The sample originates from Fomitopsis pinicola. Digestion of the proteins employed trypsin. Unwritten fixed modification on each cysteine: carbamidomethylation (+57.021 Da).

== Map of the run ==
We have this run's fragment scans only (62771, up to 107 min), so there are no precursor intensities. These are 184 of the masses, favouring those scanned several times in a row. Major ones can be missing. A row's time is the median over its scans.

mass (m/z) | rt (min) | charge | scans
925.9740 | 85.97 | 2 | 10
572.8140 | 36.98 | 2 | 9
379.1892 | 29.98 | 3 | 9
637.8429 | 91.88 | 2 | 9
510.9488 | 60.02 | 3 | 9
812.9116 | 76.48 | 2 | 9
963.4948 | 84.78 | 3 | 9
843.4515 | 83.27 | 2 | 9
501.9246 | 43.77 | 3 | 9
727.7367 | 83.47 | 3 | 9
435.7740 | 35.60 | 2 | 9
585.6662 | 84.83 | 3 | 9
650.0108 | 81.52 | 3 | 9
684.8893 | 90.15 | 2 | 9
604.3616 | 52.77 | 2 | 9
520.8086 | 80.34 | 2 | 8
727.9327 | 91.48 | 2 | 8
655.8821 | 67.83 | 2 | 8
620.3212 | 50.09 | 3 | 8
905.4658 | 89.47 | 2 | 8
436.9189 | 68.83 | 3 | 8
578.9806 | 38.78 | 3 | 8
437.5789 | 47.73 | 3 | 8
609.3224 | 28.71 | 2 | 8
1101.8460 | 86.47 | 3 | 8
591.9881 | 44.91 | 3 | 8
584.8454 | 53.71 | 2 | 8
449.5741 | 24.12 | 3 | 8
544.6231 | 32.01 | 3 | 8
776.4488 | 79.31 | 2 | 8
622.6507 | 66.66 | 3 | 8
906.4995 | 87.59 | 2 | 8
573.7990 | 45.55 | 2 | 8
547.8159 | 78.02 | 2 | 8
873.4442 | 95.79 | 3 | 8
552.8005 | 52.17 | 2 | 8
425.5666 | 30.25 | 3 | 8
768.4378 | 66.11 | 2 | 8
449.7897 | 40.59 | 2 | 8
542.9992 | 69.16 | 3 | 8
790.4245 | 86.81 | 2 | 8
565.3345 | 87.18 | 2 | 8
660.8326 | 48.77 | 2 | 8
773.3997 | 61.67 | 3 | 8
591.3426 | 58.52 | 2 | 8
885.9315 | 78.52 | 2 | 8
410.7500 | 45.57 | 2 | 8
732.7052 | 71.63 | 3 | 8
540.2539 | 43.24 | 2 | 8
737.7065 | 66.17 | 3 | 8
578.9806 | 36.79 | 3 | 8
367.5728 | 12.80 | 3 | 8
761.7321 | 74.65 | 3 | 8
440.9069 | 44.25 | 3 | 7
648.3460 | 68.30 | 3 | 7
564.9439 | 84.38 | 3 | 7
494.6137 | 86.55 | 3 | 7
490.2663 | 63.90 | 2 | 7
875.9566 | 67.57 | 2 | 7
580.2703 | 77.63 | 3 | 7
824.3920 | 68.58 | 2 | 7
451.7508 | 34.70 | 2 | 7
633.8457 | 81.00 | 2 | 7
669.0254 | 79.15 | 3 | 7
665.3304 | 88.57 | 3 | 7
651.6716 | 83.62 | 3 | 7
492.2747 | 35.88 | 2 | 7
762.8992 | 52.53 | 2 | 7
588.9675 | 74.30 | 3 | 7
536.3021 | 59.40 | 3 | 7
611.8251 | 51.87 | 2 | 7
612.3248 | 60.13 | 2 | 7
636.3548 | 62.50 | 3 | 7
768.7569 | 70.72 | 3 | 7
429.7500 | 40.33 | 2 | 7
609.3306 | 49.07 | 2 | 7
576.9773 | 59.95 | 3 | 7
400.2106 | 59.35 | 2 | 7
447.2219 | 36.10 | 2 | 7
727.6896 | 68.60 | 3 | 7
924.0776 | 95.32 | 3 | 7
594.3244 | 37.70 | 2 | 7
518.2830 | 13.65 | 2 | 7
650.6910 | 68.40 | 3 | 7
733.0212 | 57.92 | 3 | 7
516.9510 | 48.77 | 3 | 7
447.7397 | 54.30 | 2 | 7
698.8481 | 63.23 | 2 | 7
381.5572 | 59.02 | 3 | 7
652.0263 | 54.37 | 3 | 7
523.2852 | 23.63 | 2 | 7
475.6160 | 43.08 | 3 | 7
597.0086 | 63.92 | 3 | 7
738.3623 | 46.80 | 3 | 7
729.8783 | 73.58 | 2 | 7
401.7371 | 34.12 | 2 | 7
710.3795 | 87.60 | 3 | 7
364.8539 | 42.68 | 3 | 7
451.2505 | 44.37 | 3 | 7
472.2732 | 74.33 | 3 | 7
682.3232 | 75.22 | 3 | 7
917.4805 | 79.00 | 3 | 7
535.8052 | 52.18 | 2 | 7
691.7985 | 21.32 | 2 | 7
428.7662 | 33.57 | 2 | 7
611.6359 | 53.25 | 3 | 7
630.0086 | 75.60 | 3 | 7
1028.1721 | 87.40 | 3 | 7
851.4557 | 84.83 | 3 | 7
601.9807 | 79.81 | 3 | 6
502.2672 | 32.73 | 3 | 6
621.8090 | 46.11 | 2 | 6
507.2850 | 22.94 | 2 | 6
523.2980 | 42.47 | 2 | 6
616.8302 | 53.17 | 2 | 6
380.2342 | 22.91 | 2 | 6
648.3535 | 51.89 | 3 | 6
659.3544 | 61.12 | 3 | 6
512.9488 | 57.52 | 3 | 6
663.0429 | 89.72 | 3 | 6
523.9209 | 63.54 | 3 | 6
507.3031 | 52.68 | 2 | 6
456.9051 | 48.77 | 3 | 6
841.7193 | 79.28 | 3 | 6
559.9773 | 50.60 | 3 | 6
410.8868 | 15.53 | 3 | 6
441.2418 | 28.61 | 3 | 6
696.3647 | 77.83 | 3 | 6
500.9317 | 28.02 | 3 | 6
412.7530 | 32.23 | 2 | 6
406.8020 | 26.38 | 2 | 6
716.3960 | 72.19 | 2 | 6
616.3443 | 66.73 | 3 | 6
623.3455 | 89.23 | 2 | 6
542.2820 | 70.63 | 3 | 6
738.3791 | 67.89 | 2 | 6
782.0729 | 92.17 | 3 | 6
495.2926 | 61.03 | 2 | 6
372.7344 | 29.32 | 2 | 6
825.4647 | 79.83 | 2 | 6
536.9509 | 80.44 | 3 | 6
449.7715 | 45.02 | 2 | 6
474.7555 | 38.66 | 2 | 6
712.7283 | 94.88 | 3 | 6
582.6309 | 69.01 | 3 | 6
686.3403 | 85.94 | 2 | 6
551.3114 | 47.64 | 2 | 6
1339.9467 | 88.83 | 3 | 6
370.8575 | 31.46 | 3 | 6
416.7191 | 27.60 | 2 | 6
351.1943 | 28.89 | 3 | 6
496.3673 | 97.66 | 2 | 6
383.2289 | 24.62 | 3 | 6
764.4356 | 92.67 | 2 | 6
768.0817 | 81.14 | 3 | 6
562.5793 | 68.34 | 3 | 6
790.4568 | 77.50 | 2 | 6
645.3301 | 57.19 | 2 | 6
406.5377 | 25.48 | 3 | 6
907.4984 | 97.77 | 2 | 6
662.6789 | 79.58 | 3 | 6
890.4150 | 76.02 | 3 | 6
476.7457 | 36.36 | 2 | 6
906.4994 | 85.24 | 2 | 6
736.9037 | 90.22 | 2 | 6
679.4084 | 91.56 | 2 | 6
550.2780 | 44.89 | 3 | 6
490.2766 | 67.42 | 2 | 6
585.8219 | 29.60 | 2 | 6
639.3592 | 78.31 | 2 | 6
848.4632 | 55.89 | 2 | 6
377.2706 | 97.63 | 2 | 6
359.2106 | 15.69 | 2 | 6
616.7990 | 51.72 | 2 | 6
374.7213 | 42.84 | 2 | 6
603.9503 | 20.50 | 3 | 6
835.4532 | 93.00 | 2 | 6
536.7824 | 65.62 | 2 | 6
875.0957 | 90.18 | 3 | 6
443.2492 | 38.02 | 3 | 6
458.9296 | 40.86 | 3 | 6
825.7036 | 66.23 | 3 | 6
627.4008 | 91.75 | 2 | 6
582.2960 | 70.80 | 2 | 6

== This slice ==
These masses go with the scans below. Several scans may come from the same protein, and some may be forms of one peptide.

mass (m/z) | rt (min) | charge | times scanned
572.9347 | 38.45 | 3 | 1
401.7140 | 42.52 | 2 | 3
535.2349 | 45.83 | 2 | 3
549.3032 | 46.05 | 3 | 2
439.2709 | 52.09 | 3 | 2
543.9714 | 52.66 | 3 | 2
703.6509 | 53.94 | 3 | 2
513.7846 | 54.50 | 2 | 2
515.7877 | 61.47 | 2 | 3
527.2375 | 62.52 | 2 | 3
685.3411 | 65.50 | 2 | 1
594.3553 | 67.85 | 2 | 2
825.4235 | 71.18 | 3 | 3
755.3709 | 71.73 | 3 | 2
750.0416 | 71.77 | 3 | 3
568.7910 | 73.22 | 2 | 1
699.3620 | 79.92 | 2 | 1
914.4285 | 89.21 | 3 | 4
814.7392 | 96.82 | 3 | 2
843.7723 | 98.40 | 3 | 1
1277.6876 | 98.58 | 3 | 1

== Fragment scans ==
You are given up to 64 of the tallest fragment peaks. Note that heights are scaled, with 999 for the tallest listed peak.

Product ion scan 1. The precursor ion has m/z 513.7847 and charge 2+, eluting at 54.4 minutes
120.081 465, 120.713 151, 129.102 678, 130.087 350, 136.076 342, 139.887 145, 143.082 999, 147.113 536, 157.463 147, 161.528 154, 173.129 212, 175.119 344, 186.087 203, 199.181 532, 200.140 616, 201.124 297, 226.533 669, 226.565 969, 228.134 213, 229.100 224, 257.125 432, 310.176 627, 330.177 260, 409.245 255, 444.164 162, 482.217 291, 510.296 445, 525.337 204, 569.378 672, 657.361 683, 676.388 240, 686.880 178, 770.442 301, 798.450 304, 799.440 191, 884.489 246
First choice: AANLFTVYK
Conf.: 99%
Interpreted peaks: 120.081 [imm. F] | 129.102 [y1-H2O+] | 130.087 [y1-NH3+] | 136.076 [imm. Y] | 143.082 [b2+] | 147.113 [y1+] | 173.129 [int TV-CO] | 186.087 [int AN] | 200.140 [int NL-CO] | 201.124 [int TV] | 228.134 [int NL] | 257.125 [b3+] | 310.176 [y2+] | 409.245 [y3+] | 510.296 [y4+] | 657.361 [y5+] | 770.442 [y6+] | 884.489 [y7+]

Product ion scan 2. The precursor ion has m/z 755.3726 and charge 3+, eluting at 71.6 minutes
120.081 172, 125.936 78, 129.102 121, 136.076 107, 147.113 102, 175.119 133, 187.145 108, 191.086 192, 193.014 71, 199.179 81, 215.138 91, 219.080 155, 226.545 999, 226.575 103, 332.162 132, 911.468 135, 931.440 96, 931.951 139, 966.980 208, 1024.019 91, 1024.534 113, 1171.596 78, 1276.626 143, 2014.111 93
First choice: M(+15.99)AIASLEQQHDLPYVVYDR
Conf.: 90%
Interpreted peaks: 136.076 [imm. Y] | 175.119 [y1+] | 191.086 [a2+] | 219.080 [b2+] | 332.162 [b3+] | 911.468 [y7+] | 931.440 [y15++] | 966.980 [y16++] | 1024.534 [y8+] | 1276.626 [y10+]

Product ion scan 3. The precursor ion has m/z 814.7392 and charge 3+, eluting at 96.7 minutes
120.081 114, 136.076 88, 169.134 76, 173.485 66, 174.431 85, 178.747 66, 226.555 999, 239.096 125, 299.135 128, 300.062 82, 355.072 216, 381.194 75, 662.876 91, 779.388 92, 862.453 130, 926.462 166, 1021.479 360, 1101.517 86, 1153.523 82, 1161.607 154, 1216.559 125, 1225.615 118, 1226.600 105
First choice: FRPAYQGSNPVADIFSM(+15.99)WALR
Conf.: 60%
Interpreted peaks: 120.081 [imm. F] | 136.076 [imm. Y] | 299.135 [int SNP] | 381.194 [y6-H2O++] | 779.388 [y6+] | 862.453 [y7-CH4SO+] | 926.462 [y7+] | 1021.479 [b9+] | 1101.517 [b10-NH3+] | 1161.607 [y10-CH4SO+] | 1225.615 [y10+]

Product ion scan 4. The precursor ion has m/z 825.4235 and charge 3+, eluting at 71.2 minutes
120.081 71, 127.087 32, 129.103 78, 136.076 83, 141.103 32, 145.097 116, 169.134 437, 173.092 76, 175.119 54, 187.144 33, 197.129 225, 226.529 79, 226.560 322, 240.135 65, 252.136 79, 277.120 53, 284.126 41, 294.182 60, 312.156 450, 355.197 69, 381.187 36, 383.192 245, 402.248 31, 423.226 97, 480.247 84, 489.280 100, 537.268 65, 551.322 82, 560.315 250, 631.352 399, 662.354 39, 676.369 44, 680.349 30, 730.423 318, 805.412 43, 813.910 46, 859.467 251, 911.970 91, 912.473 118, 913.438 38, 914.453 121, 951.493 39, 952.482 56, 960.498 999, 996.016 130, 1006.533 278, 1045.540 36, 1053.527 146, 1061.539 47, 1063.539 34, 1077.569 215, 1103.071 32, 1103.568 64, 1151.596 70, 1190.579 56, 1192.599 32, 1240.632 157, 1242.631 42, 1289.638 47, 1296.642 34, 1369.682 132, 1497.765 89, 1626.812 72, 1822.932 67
First choice: ATPVDAPPVEKEYAFEVAASNLR
Conf.: 99%
Interpreted peaks: 120.081 [imm. F] | 136.076 [imm. Y] | 145.097 [a2+] | 169.134 [int PV-CO] | 173.092 [b2+] | 175.119 [y1+] | 197.129 [int PV] | 252.136 [b3-H2O+] | 277.120 [int FE] | 284.126 [int DAP] | 294.182 [int PPV] | 312.156 [int PVD] | 383.192 [int PVDA] | 402.248 [y3+] | 423.226 [int PPVE] | 480.247 [int PVDAP] | 489.280 [y4+] | 537.268 [b6-H2O+] | 551.322 [int PPVEK] | 560.315 [y5+] | 631.352 [y6+] | 730.423 [y7+] | 813.910 [y14++] | 859.467 [y8+] | 911.970 [y16++] | 912.473 [y16++ isotope] | 951.493 [y17-H2O++] | 960.498 [y17++] | 996.016 [y18++] | 1006.533 [y9+] | 1053.527 [y19++] | 1077.569 [y10+] | 1103.071 [y20++] | 1103.568 [y20++ isotope] | 1151.596 [y21++] | 1240.632 [y11+] | 1369.682 [y12+] | 1497.765 [y13+] | 1626.812 [y14+] | 1822.932 [y16+]

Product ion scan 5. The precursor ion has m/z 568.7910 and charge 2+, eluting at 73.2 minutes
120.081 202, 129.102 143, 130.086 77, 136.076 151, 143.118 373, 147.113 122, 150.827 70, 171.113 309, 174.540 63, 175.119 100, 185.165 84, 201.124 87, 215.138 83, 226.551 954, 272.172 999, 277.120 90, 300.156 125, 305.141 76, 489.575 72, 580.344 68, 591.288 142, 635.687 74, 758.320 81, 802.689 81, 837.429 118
First choice: GLEFVGFDPR
Conf.: 99%
Interpreted peaks: 120.081 [imm. F] | 143.118 [a2+] | 171.113 [b2+] | 175.119 [y1+] | 272.172 [y2+] | 277.120 [int EF] | 300.156 [b3+] | 591.288 [y5+] | 837.429 [y7+]

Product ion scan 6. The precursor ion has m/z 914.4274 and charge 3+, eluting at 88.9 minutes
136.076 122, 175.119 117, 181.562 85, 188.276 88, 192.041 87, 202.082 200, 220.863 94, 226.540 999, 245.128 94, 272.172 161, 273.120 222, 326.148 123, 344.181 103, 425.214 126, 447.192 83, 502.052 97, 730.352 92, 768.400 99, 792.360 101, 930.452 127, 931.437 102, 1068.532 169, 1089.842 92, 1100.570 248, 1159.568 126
First choice: unidentified

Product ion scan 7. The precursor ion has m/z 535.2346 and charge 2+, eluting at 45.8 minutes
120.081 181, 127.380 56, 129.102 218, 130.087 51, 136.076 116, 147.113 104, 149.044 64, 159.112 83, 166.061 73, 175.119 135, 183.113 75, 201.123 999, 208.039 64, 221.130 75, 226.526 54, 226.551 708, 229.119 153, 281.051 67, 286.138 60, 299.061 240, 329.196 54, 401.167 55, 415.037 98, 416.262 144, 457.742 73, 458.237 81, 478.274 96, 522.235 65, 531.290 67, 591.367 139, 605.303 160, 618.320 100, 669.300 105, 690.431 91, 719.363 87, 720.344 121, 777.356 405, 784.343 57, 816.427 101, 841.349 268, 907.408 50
First choice: DLGDFEAM(+15.99)R
Conf.: 99%
Interpreted peaks: 120.081 [imm. F] | 175.119 [y1+] | 201.123 [a2+] | 229.119 [b2+] | 286.138 [b3+] | 329.196 [y3-CH4SO+] | 401.167 [b4+] | 458.237 [y4-CH4SO+] | 522.235 [y4+] | 605.303 [y5-CH4SO+] | 669.300 [y5+] | 777.356 [y7-CH4SO+] | 784.343 [y6+] | 841.349 [y7+]
Further peaks fit a co-eluting peptide: VGALHIVPPTSDAAVR, charge 3, m/z 534.97; its peaks: 416.262 [y4+] | 531.290 [y5+] | 618.320 [y6+] | 690.431 [b7+] | 816.427 [y8+]

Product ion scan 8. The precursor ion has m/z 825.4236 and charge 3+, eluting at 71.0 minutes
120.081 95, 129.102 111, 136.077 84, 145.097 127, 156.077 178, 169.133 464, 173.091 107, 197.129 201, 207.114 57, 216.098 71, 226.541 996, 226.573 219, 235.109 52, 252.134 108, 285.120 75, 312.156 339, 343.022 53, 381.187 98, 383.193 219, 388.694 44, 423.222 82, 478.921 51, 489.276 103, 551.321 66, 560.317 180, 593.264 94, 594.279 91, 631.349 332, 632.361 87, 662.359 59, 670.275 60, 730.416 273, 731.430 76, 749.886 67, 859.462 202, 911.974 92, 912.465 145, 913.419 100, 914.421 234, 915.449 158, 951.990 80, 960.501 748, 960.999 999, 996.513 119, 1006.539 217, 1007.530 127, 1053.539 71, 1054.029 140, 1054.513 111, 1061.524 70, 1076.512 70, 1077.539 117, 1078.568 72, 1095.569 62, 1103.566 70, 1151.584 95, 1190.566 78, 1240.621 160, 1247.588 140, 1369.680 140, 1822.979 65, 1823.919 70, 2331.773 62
Same precursor as scan 4 and at about the same time. The peaks in common include scan 4's y8+, y9+, y11+, y12+, y16++, y17++, y19++ and y21++.
First choice: ATPVDAPPVEKEYAFEVAASNLR
Conf.: 99%
Interpreted peaks: 120.081 [imm. F] | 136.077 [imm. Y] | 145.097 [a2+] | 173.091 [b2+] | 252.134 [b3-H2O+] | 312.156 [int PVD] | 383.193 [int PVDA] | 423.222 [int PPVE] | 489.276 [y4+] | 551.321 [int PPVEK] | 560.317 [y5+] | 631.349 [y6+] | 730.416 [y7+] | 859.462 [y8+] | 911.974 [y16++] | 951.990 [y17-NH3++] | 960.501 [y17++] | 960.999 [y17++ isotope] | 1006.539 [y9+] | 1053.539 [y19++] | 1151.584 [y21++] | 1240.621 [y11+] | 1369.680 [y12+]

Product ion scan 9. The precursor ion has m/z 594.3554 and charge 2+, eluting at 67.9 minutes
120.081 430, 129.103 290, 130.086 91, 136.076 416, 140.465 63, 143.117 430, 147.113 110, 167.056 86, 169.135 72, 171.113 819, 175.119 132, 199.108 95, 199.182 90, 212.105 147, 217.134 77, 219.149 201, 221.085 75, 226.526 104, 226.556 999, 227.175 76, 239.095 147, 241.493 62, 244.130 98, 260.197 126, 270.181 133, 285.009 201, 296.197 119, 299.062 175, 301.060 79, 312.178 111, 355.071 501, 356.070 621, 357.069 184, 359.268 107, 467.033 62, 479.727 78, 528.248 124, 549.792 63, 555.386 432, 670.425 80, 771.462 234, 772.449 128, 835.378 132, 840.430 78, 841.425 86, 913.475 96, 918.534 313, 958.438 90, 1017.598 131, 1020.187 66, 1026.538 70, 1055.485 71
First choice: VAVFTDPVVLK
Conf.: 99%
Interpreted peaks: 120.081 [imm. F] | 129.103 [y1-H2O+] | 130.086 [y1-NH3+] | 143.117 [a2+] | 147.113 [y1+] | 171.113 [b2+] | 260.197 [y2+] | 270.181 [b3+] | 296.197 [int PVV] | 359.268 [y3+] | 555.386 [y5+] | 771.462 [y7+] | 918.534 [y8+] | 1017.598 [y9+]

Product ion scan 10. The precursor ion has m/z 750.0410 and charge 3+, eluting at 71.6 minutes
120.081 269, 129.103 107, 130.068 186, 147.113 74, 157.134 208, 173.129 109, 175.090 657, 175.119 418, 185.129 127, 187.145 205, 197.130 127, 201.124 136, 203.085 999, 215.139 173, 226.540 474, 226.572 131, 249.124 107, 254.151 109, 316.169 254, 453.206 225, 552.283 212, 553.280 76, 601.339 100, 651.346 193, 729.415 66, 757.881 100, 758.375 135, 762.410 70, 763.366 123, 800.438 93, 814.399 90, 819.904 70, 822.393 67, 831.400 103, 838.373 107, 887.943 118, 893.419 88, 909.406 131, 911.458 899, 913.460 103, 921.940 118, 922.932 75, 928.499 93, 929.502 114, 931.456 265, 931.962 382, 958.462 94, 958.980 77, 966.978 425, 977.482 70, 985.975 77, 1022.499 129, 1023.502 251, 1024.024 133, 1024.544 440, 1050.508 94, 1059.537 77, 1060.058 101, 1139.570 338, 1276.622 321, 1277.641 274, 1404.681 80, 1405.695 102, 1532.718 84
Compared with scan 2, the neutral mass is about 15.99 Da lighter. The peaks in common include that scan's y1+, y7+, y8+, y10+, y15++ and y16++. Shifted by that mass: scan 2's b2+ to 203.085, b3+ to 316.169.
First choice: MAIASLEQQHDLPYVVYDR
Conf.: 99%
Interpreted peaks: 157.134 [int AI-CO] | 173.129 [int SL-CO] | 175.090 [a2+] | 175.119 [y1+] | 185.129 [int AI] | 201.124 [int SL] | 203.085 [b2+] | 316.169 [b3+] | 453.206 [y3+] | 552.283 [y4+] | 651.346 [y5+] | 757.881 [y12-H2O++] | 758.375 [y12-NH3++] | 814.399 [y6+] | 822.393 [y13-H2O++] | 831.400 [y13++] | 887.943 [y14++] | 911.458 [y7+] | 922.932 [y15-NH3++] | 931.456 [y15++] | 931.962 [y15++ isotope] | 958.462 [y16-NH3++] | 966.978 [y16++] | 1023.502 [y17++] | 1024.544 [y8+] | 1050.508 [y18-NH3++] | 1139.570 [y9+] | 1276.622 [y10+] | 1404.681 [y11+] | 1405.695 [y11+ isotope]

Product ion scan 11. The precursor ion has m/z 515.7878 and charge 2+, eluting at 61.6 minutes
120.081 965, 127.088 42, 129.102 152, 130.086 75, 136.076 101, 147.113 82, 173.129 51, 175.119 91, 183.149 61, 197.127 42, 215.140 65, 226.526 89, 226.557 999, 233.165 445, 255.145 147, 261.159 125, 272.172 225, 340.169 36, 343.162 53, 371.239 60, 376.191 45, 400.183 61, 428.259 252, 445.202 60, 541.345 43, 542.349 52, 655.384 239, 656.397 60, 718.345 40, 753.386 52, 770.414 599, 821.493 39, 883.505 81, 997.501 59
First choice: FLDNLGVPR
Conf.: 99%
Interpreted peaks: 120.081 [imm. F] | 175.119 [y1+] | 197.127 [int VP] | 233.165 [a2+] | 255.145 [y2-NH3+] | 261.159 [b2+] | 272.172 [y2+] | 343.162 [int LDN] | 371.239 [y3+] | 376.191 [b3+] | 400.183 [int DNLG] | 428.259 [y4+] | 541.345 [y5+] | 655.384 [y6+] | 753.386 [y7-NH3+] | 770.414 [y7+] | 883.505 [y8+]

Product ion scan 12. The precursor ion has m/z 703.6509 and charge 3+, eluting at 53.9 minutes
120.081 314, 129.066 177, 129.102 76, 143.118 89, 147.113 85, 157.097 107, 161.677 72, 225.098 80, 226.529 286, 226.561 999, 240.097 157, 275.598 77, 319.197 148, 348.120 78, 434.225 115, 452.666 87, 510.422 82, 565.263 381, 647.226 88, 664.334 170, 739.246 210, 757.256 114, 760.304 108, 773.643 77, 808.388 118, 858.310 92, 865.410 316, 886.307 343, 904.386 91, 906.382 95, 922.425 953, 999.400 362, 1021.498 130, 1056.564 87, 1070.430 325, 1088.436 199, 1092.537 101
First choice: EQDCSHFLAVGGGSVMDTAK
Conf.: 99%
Interpreted peaks: 120.081 [imm. F] | 129.102 [y1-H2O+] | 147.113 [y1+] | 157.097 [int VG] | 225.098 [int SH] | 240.097 [b2-H2O+] | 319.197 [y3+] | 348.120 [int MDT] | 434.225 [y4+] | 452.666 [b7++] | 565.263 [y5+] | 664.334 [y6+] | 739.246 [b6-H2O+] | 757.256 [b6+] | 808.388 [y8+] | 865.410 [y9+] | 886.307 [b7-H2O+] | 922.425 [y10+] | 999.400 [b8-H2O+] | 1021.498 [y11+] | 1070.430 [b9-H2O+] | 1088.436 [b9+] | 1092.537 [y12+]

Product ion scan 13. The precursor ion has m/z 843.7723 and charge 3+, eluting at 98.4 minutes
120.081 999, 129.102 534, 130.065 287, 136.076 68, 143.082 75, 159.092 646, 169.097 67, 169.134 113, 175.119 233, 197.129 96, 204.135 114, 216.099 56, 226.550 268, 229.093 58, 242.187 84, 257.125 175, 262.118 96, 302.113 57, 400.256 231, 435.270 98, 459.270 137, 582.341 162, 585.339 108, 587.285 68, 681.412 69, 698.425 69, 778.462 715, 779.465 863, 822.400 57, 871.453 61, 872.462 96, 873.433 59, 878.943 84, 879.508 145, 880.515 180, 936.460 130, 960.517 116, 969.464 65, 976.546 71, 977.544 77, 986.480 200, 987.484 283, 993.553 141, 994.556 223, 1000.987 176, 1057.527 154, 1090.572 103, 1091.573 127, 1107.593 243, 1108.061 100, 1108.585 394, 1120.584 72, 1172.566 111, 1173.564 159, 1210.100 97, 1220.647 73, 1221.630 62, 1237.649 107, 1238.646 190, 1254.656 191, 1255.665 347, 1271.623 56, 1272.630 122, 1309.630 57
First choice: AANLFTVYKDADLFDFINAPVGK
Conf.: 90%
Interpreted peaks: 120.081 [imm. F] | 129.102 [y1-H2O+] | 136.076 [imm. Y] | 143.082 [b2+] | 204.135 [y2+] | 257.125 [b3+] | 400.256 [y4+] | 585.339 [y6+] | 698.425 [y7+] | 960.517 [y9+] | 1090.572 [y10-NH3+] | 1091.573 [y10-NH3+ isotope] | 1107.593 [y10+] | 1220.647 [y11+] | 1309.630 [b12+]
Further peaks fit a co-eluting peptide: IKTDEGNLDWVFNNTPVFFIR, charge 3, m/z 842.43; its peaks: 175.119 [y1+] | 242.187 [b2+] | 435.270 [y3+] | 582.341 [y4+] | 681.412 [y5+] | 778.462 [y6+] | 871.453 [b8+] | 879.508 [y7+] | 986.480 [b9+] | 993.553 [y8+] | 1172.566 [b10+] | 1271.623 [b11+]

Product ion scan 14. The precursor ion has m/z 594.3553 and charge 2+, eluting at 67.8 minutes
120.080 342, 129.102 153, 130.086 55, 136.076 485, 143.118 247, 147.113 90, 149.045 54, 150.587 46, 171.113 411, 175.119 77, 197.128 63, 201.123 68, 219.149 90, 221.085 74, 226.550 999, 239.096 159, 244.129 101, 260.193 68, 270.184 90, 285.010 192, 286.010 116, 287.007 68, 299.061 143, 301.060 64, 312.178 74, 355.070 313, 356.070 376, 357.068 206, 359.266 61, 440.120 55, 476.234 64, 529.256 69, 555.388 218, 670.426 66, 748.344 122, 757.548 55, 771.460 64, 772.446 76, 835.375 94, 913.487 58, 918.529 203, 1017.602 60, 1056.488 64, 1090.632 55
Same precursor as scan 9 and at about the same time. Recurring here: that scan's b3+, y1+, y2+, y3+, y5+, y7+, y8+ and y9+.
First choice: VAVFTDPVVLK
Conf.: 99%
Interpreted peaks: 120.080 [imm. F] | 129.102 [y1-H2O+] | 130.086 [y1-NH3+] | 143.118 [a2+] | 147.113 [y1+] | 171.113 [b2+] | 260.193 [y2+] | 270.184 [b3+] | 359.266 [y3+] | 555.388 [y5+] | 670.426 [y6+] | 771.460 [y7+] | 918.529 [y8+] | 1017.602 [y9+]

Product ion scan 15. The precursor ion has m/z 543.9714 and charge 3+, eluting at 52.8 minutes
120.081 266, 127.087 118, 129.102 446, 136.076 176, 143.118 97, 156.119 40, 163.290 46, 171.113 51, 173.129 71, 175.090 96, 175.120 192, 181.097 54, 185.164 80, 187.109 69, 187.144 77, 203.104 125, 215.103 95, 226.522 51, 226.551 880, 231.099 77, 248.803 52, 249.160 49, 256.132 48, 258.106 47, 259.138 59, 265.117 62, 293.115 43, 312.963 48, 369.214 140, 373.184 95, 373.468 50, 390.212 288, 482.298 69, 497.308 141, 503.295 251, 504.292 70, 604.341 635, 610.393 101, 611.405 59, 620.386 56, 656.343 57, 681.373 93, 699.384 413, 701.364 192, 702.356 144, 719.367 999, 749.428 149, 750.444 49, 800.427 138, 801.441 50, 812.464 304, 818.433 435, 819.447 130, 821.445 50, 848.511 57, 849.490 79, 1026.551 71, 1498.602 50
First choice: AMKPTLGIVDTINTR
Conf.: 99%
Interpreted peaks: 143.118 [int LG-CO] | 171.113 [int LG] | 175.090 [a2+] | 175.120 [y1+] | 187.109 [int VD-CO] | 215.103 [int VD] | 259.138 [y2-NH3+] | 369.214 [int PTLG] | 373.184 [y3-NH3+] | 390.212 [y3+] | 482.298 [int PTLGI] | 503.295 [y4+] | 604.341 [y5+] | 681.373 [b7-H2O+] | 699.384 [b7+] | 701.364 [y6-H2O+] | 702.356 [y6-NH3+] | 719.367 [y6+] | 800.427 [y7-H2O+] | 812.464 [b8+] | 818.433 [y7+] | 1026.551 [b10+]

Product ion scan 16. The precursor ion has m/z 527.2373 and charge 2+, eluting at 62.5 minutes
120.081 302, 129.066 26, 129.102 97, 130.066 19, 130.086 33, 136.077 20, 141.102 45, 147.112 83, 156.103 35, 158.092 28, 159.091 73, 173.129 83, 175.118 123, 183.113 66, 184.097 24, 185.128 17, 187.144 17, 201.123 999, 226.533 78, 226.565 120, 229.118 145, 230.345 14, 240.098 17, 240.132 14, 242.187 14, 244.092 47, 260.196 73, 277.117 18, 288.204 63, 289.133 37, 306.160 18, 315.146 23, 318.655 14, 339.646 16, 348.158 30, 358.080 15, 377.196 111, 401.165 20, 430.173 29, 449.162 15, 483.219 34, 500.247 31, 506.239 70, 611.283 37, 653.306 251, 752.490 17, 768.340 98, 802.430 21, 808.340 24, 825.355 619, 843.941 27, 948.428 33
Relative to scan 7, the neutral mass is about 15.99 Da lighter. The peaks in common include that scan's b2+, b4+ and y1+. Shifted by that mass: that scan's y4+ to 506.239, y5+ to 653.306, y6+ to 768.340, y7+ to 825.355.
First choice: DLGDFEAMR
Conf.: 99%
Interpreted peaks: 120.081 [imm. F] | 158.092 [y1-NH3+] | 175.118 [y1+] | 201.123 [a2+] | 229.118 [b2+] | 277.117 [int FE] | 289.133 [y2-NH3+] | 306.160 [y2+] | 377.196 [y3+] | 401.165 [b4+] | 506.239 [y4+] | 653.306 [y5+] | 768.340 [y6+] | 825.355 [y7+]

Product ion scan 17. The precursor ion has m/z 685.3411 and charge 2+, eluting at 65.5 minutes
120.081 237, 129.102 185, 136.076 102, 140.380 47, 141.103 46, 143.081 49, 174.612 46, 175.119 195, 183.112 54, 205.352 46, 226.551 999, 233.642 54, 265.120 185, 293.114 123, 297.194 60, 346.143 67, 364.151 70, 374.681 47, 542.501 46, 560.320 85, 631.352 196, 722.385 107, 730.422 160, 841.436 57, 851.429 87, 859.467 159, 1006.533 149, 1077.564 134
Relative to scan 4, the neutral mass is about 1104.58 Da lighter. Recurring here: scan 4's y1+, y5+, y6+, y7+, y8+, y9+ and y10+.
First choice: EYAFEVAASNLR
Conf.: 99%
Interpreted peaks: 120.081 [imm. F] | 136.076 [imm. Y] | 143.081 [int AA] | 175.119 [y1+] | 265.120 [a2+] | 293.114 [b2+] | 346.143 [b3-H2O+] | 364.151 [b3+] | 560.320 [y5+] | 631.352 [y6+] | 730.422 [y7+] | 859.467 [y8+] | 1006.533 [y9+] | 1077.564 [y10+]

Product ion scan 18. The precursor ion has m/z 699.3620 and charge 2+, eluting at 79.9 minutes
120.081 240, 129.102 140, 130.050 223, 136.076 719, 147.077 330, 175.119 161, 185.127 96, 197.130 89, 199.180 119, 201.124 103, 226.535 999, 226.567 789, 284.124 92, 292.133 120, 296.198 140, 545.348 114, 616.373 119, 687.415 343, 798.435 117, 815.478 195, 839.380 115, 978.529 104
First choice: no peptide assigned

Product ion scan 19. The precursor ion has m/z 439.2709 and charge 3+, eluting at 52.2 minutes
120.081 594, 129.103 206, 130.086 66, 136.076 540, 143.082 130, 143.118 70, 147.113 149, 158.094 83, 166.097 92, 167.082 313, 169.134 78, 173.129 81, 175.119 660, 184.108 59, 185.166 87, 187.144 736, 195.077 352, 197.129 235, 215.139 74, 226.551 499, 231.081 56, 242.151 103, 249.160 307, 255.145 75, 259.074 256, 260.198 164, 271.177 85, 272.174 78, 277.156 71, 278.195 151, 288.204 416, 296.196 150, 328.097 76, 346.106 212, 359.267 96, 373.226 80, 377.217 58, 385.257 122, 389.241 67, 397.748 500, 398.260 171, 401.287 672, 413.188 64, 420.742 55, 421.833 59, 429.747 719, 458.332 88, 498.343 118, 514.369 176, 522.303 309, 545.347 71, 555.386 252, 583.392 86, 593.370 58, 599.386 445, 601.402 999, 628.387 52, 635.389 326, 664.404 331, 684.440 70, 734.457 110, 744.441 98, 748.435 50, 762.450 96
Against scan 9, this peptide measures about 128.09 Da heavier. Recurring here: scan 9's y1+, y2+, y3+ and y5+.
First choice: KVAVFTDPVVLK
Conf.: 99%
Interpreted peaks: 120.081 [imm. F] | 129.103 [y1-H2O+] | 130.086 [y1-NH3+] | 147.113 [y1+] | 260.198 [y2+] | 278.195 [y5++] | 359.267 [y3+] | 420.742 [b8-H2O++] | 429.747 [b8++] | 458.332 [y4+] | 545.347 [b5+] | 555.386 [y5+] | 628.387 [b6-H2O+]
Further peaks fit a co-eluting peptide: LYTILPR, charge 2, m/z 438.27; its peaks: 175.119 [y1+] | 272.174 [y2+] | 277.156 [b2+] | 385.257 [y3+] | 498.343 [y4+] | 599.386 [y5+] | 762.450 [y6+]

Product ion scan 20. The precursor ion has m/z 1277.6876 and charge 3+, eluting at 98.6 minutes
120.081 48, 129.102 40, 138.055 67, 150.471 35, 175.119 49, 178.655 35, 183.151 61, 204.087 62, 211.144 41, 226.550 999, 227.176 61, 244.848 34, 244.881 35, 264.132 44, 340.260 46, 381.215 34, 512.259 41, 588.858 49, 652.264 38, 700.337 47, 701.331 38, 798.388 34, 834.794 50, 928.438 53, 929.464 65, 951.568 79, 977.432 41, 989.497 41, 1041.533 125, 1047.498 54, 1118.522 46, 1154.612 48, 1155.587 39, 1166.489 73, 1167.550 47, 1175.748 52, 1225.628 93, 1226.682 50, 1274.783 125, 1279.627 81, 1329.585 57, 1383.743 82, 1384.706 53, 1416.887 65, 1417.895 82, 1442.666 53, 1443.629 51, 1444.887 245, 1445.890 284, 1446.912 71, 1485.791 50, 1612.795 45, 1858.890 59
First choice: GLPITEALRPLIAVPTTAGTGSETTGTAILDITSMSFK
Conf.: 90%
Interpreted peaks: 120.081 [imm. F] | 129.102 [y1-H2O+] | 381.215 [y3+] | 512.259 [y4+] | 700.337 [y6+] | 928.438 [y8+] | 951.568 [b9+] | 1041.533 [y9+] | 1154.612 [y10+] | 1225.628 [y11+] | 1274.783 [b12+] | 1383.743 [y13+] | 1416.887 [a14+] | 1417.895 [a14+ isotope] | 1444.887 [b14+] | 1445.890 [b14+ isotope] | 1858.890 [y18+]

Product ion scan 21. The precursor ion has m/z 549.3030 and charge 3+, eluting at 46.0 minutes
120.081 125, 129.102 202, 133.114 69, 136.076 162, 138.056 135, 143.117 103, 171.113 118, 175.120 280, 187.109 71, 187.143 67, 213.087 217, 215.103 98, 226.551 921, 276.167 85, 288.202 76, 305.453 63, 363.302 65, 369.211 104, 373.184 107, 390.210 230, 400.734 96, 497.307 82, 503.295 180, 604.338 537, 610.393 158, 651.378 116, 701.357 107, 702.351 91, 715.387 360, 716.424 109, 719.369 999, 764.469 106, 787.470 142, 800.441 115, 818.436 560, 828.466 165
Against scan 15, this peptide measures about 15.99 Da heavier. Recurring here: scan 15's y1+, y3+, y4+, y5+, y6+ and y7+. Shifted by that mass: that scan's b7+ to 715.387, b8+ to 828.466.
First choice: AM(+15.99)KPTLGIVDTINTR
Conf.: 99%
Interpreted peaks: 143.117 [int LG-CO] | 171.113 [int LG] | 175.120 [y1+] | 187.109 [int VD-CO] | 215.103 [int VD] | 276.167 [y2+] | 369.211 [int PTLG] | 373.184 [y3-NH3+] | 390.210 [y3+] | 503.295 [y4+] | 604.338 [y5+] | 701.357 [y6-H2O+] | 702.351 [y6-NH3+] | 715.387 [b7+] | 719.369 [y6+] | 764.469 [b8-CH4SO+] | 818.436 [y7+] | 828.466 [b8+]

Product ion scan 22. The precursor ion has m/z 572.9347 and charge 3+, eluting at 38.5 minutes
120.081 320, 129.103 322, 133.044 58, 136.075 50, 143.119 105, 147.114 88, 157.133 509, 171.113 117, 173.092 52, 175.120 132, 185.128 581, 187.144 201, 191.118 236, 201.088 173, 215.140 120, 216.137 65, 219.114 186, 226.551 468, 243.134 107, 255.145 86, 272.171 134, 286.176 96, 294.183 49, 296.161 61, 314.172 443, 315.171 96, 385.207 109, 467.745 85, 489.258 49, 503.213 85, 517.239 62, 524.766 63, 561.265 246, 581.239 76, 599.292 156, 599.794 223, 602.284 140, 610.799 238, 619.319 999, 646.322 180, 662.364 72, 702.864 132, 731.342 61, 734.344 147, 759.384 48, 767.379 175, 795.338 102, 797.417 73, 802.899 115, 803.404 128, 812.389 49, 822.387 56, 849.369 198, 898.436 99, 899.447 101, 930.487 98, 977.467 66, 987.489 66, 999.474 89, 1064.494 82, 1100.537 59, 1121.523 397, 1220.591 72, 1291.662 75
First choice: none found

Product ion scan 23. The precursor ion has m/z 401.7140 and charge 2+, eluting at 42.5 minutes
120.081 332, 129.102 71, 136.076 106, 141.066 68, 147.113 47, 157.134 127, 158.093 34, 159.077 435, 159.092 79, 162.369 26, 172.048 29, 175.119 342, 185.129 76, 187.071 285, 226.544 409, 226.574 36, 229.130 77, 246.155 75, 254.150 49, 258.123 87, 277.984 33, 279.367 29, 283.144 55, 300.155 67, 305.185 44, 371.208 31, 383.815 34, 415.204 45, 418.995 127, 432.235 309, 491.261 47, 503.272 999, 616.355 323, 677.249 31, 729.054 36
First choice: DAIAWAR
Conf.: 98%
Interpreted peaks: 157.134 [int AI-CO] | 158.093 [y1-NH3+] | 159.077 [a2+] | 159.092 [imm. W] | 175.119 [y1+] | 185.129 [int AI] | 187.071 [b2+] | 229.130 [y2-NH3+] | 246.155 [y2+] | 258.123 [int AW] | 300.155 [b3+] | 371.208 [int IAW] | 415.204 [y3-NH3+] | 432.235 [y3+] | 503.272 [y4+] | 616.355 [y5+]

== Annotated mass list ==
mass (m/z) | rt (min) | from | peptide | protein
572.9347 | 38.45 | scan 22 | unlabelled | -
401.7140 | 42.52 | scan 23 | DAIAWAR | Uncharacterized protein (S8ECR4)
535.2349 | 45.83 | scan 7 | DLGDFEAM(+15.99)R | Uncharacterized protein (S8ECR4)
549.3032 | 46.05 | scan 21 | AM(+15.99)KPTLGIVDTINTR | Uncharacterized protein (S8ECR4)
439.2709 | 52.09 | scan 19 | KVAVFTDPVVLK | Uncharacterized protein (S8ECR4)
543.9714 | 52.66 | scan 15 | AMKPTLGIVDTINTR | Uncharacterized protein (S8ECR4)
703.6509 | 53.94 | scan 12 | EQDCSHFLAVGGGSVMDTAK | Uncharacterized protein (S8ECR4)
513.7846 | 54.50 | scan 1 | AANLFTVYK | Uncharacterized protein (S8ECR4)
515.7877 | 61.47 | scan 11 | FLDNLGVPR | Uncharacterized protein (S8ECR4)
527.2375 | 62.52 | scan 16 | DLGDFEAMR | Uncharacterized protein (S8ECR4)
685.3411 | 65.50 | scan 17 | EYAFEVAASNLR | Uncharacterized protein (S8ECR4)
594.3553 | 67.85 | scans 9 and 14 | VAVFTDPVVLK | Uncharacterized protein (S8ECR4)
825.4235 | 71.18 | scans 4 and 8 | ATPVDAPPVEKEYAFEVAASNLR | Uncharacterized protein (S8ECR4)
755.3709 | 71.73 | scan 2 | M(+15.99)AIASLEQQHDLPYVVYDR | Uncharacterized protein (S8ECR4)
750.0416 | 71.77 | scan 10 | MAIASLEQQHDLPYVVYDR | Uncharacterized protein (S8ECR4)
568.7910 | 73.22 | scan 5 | GLEFVGFDPR | DUF866-domain-containing protein (S8EIE2)
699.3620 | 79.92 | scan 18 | unlabelled | -
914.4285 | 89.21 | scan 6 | unlabelled | -
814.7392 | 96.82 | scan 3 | FRPAYQGSNPVADIFSM(+15.99)WALR (uncertain) | Uncharacterized protein (S8ECR4), if the peptide is right
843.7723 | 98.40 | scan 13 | AANLFTVYKDADLFDFINAPVGK | Uncharacterized protein (S8ECR4)
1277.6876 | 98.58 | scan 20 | GLPITEALRPLIAVPTTAGTGSETTGTAILDITSMSFK | Uncharacterized protein (S8ECR4)

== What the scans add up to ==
- Scans 1, 2, 4, 7, 8, 9, 10, 11, 12, 13, 14, 15, 16, 17, 19, 20, 21 and 23: 13 peptides of Uncharacterized protein (FOMPIDRAFT_1022658, S8ECR4, Fomitopsis schrenkii). These scans cover residues 47-69, 89-100, 106-124, 136-223, 230-244, 315-323 and 434-442 of its 496 residues. Scan 3 may belong here too.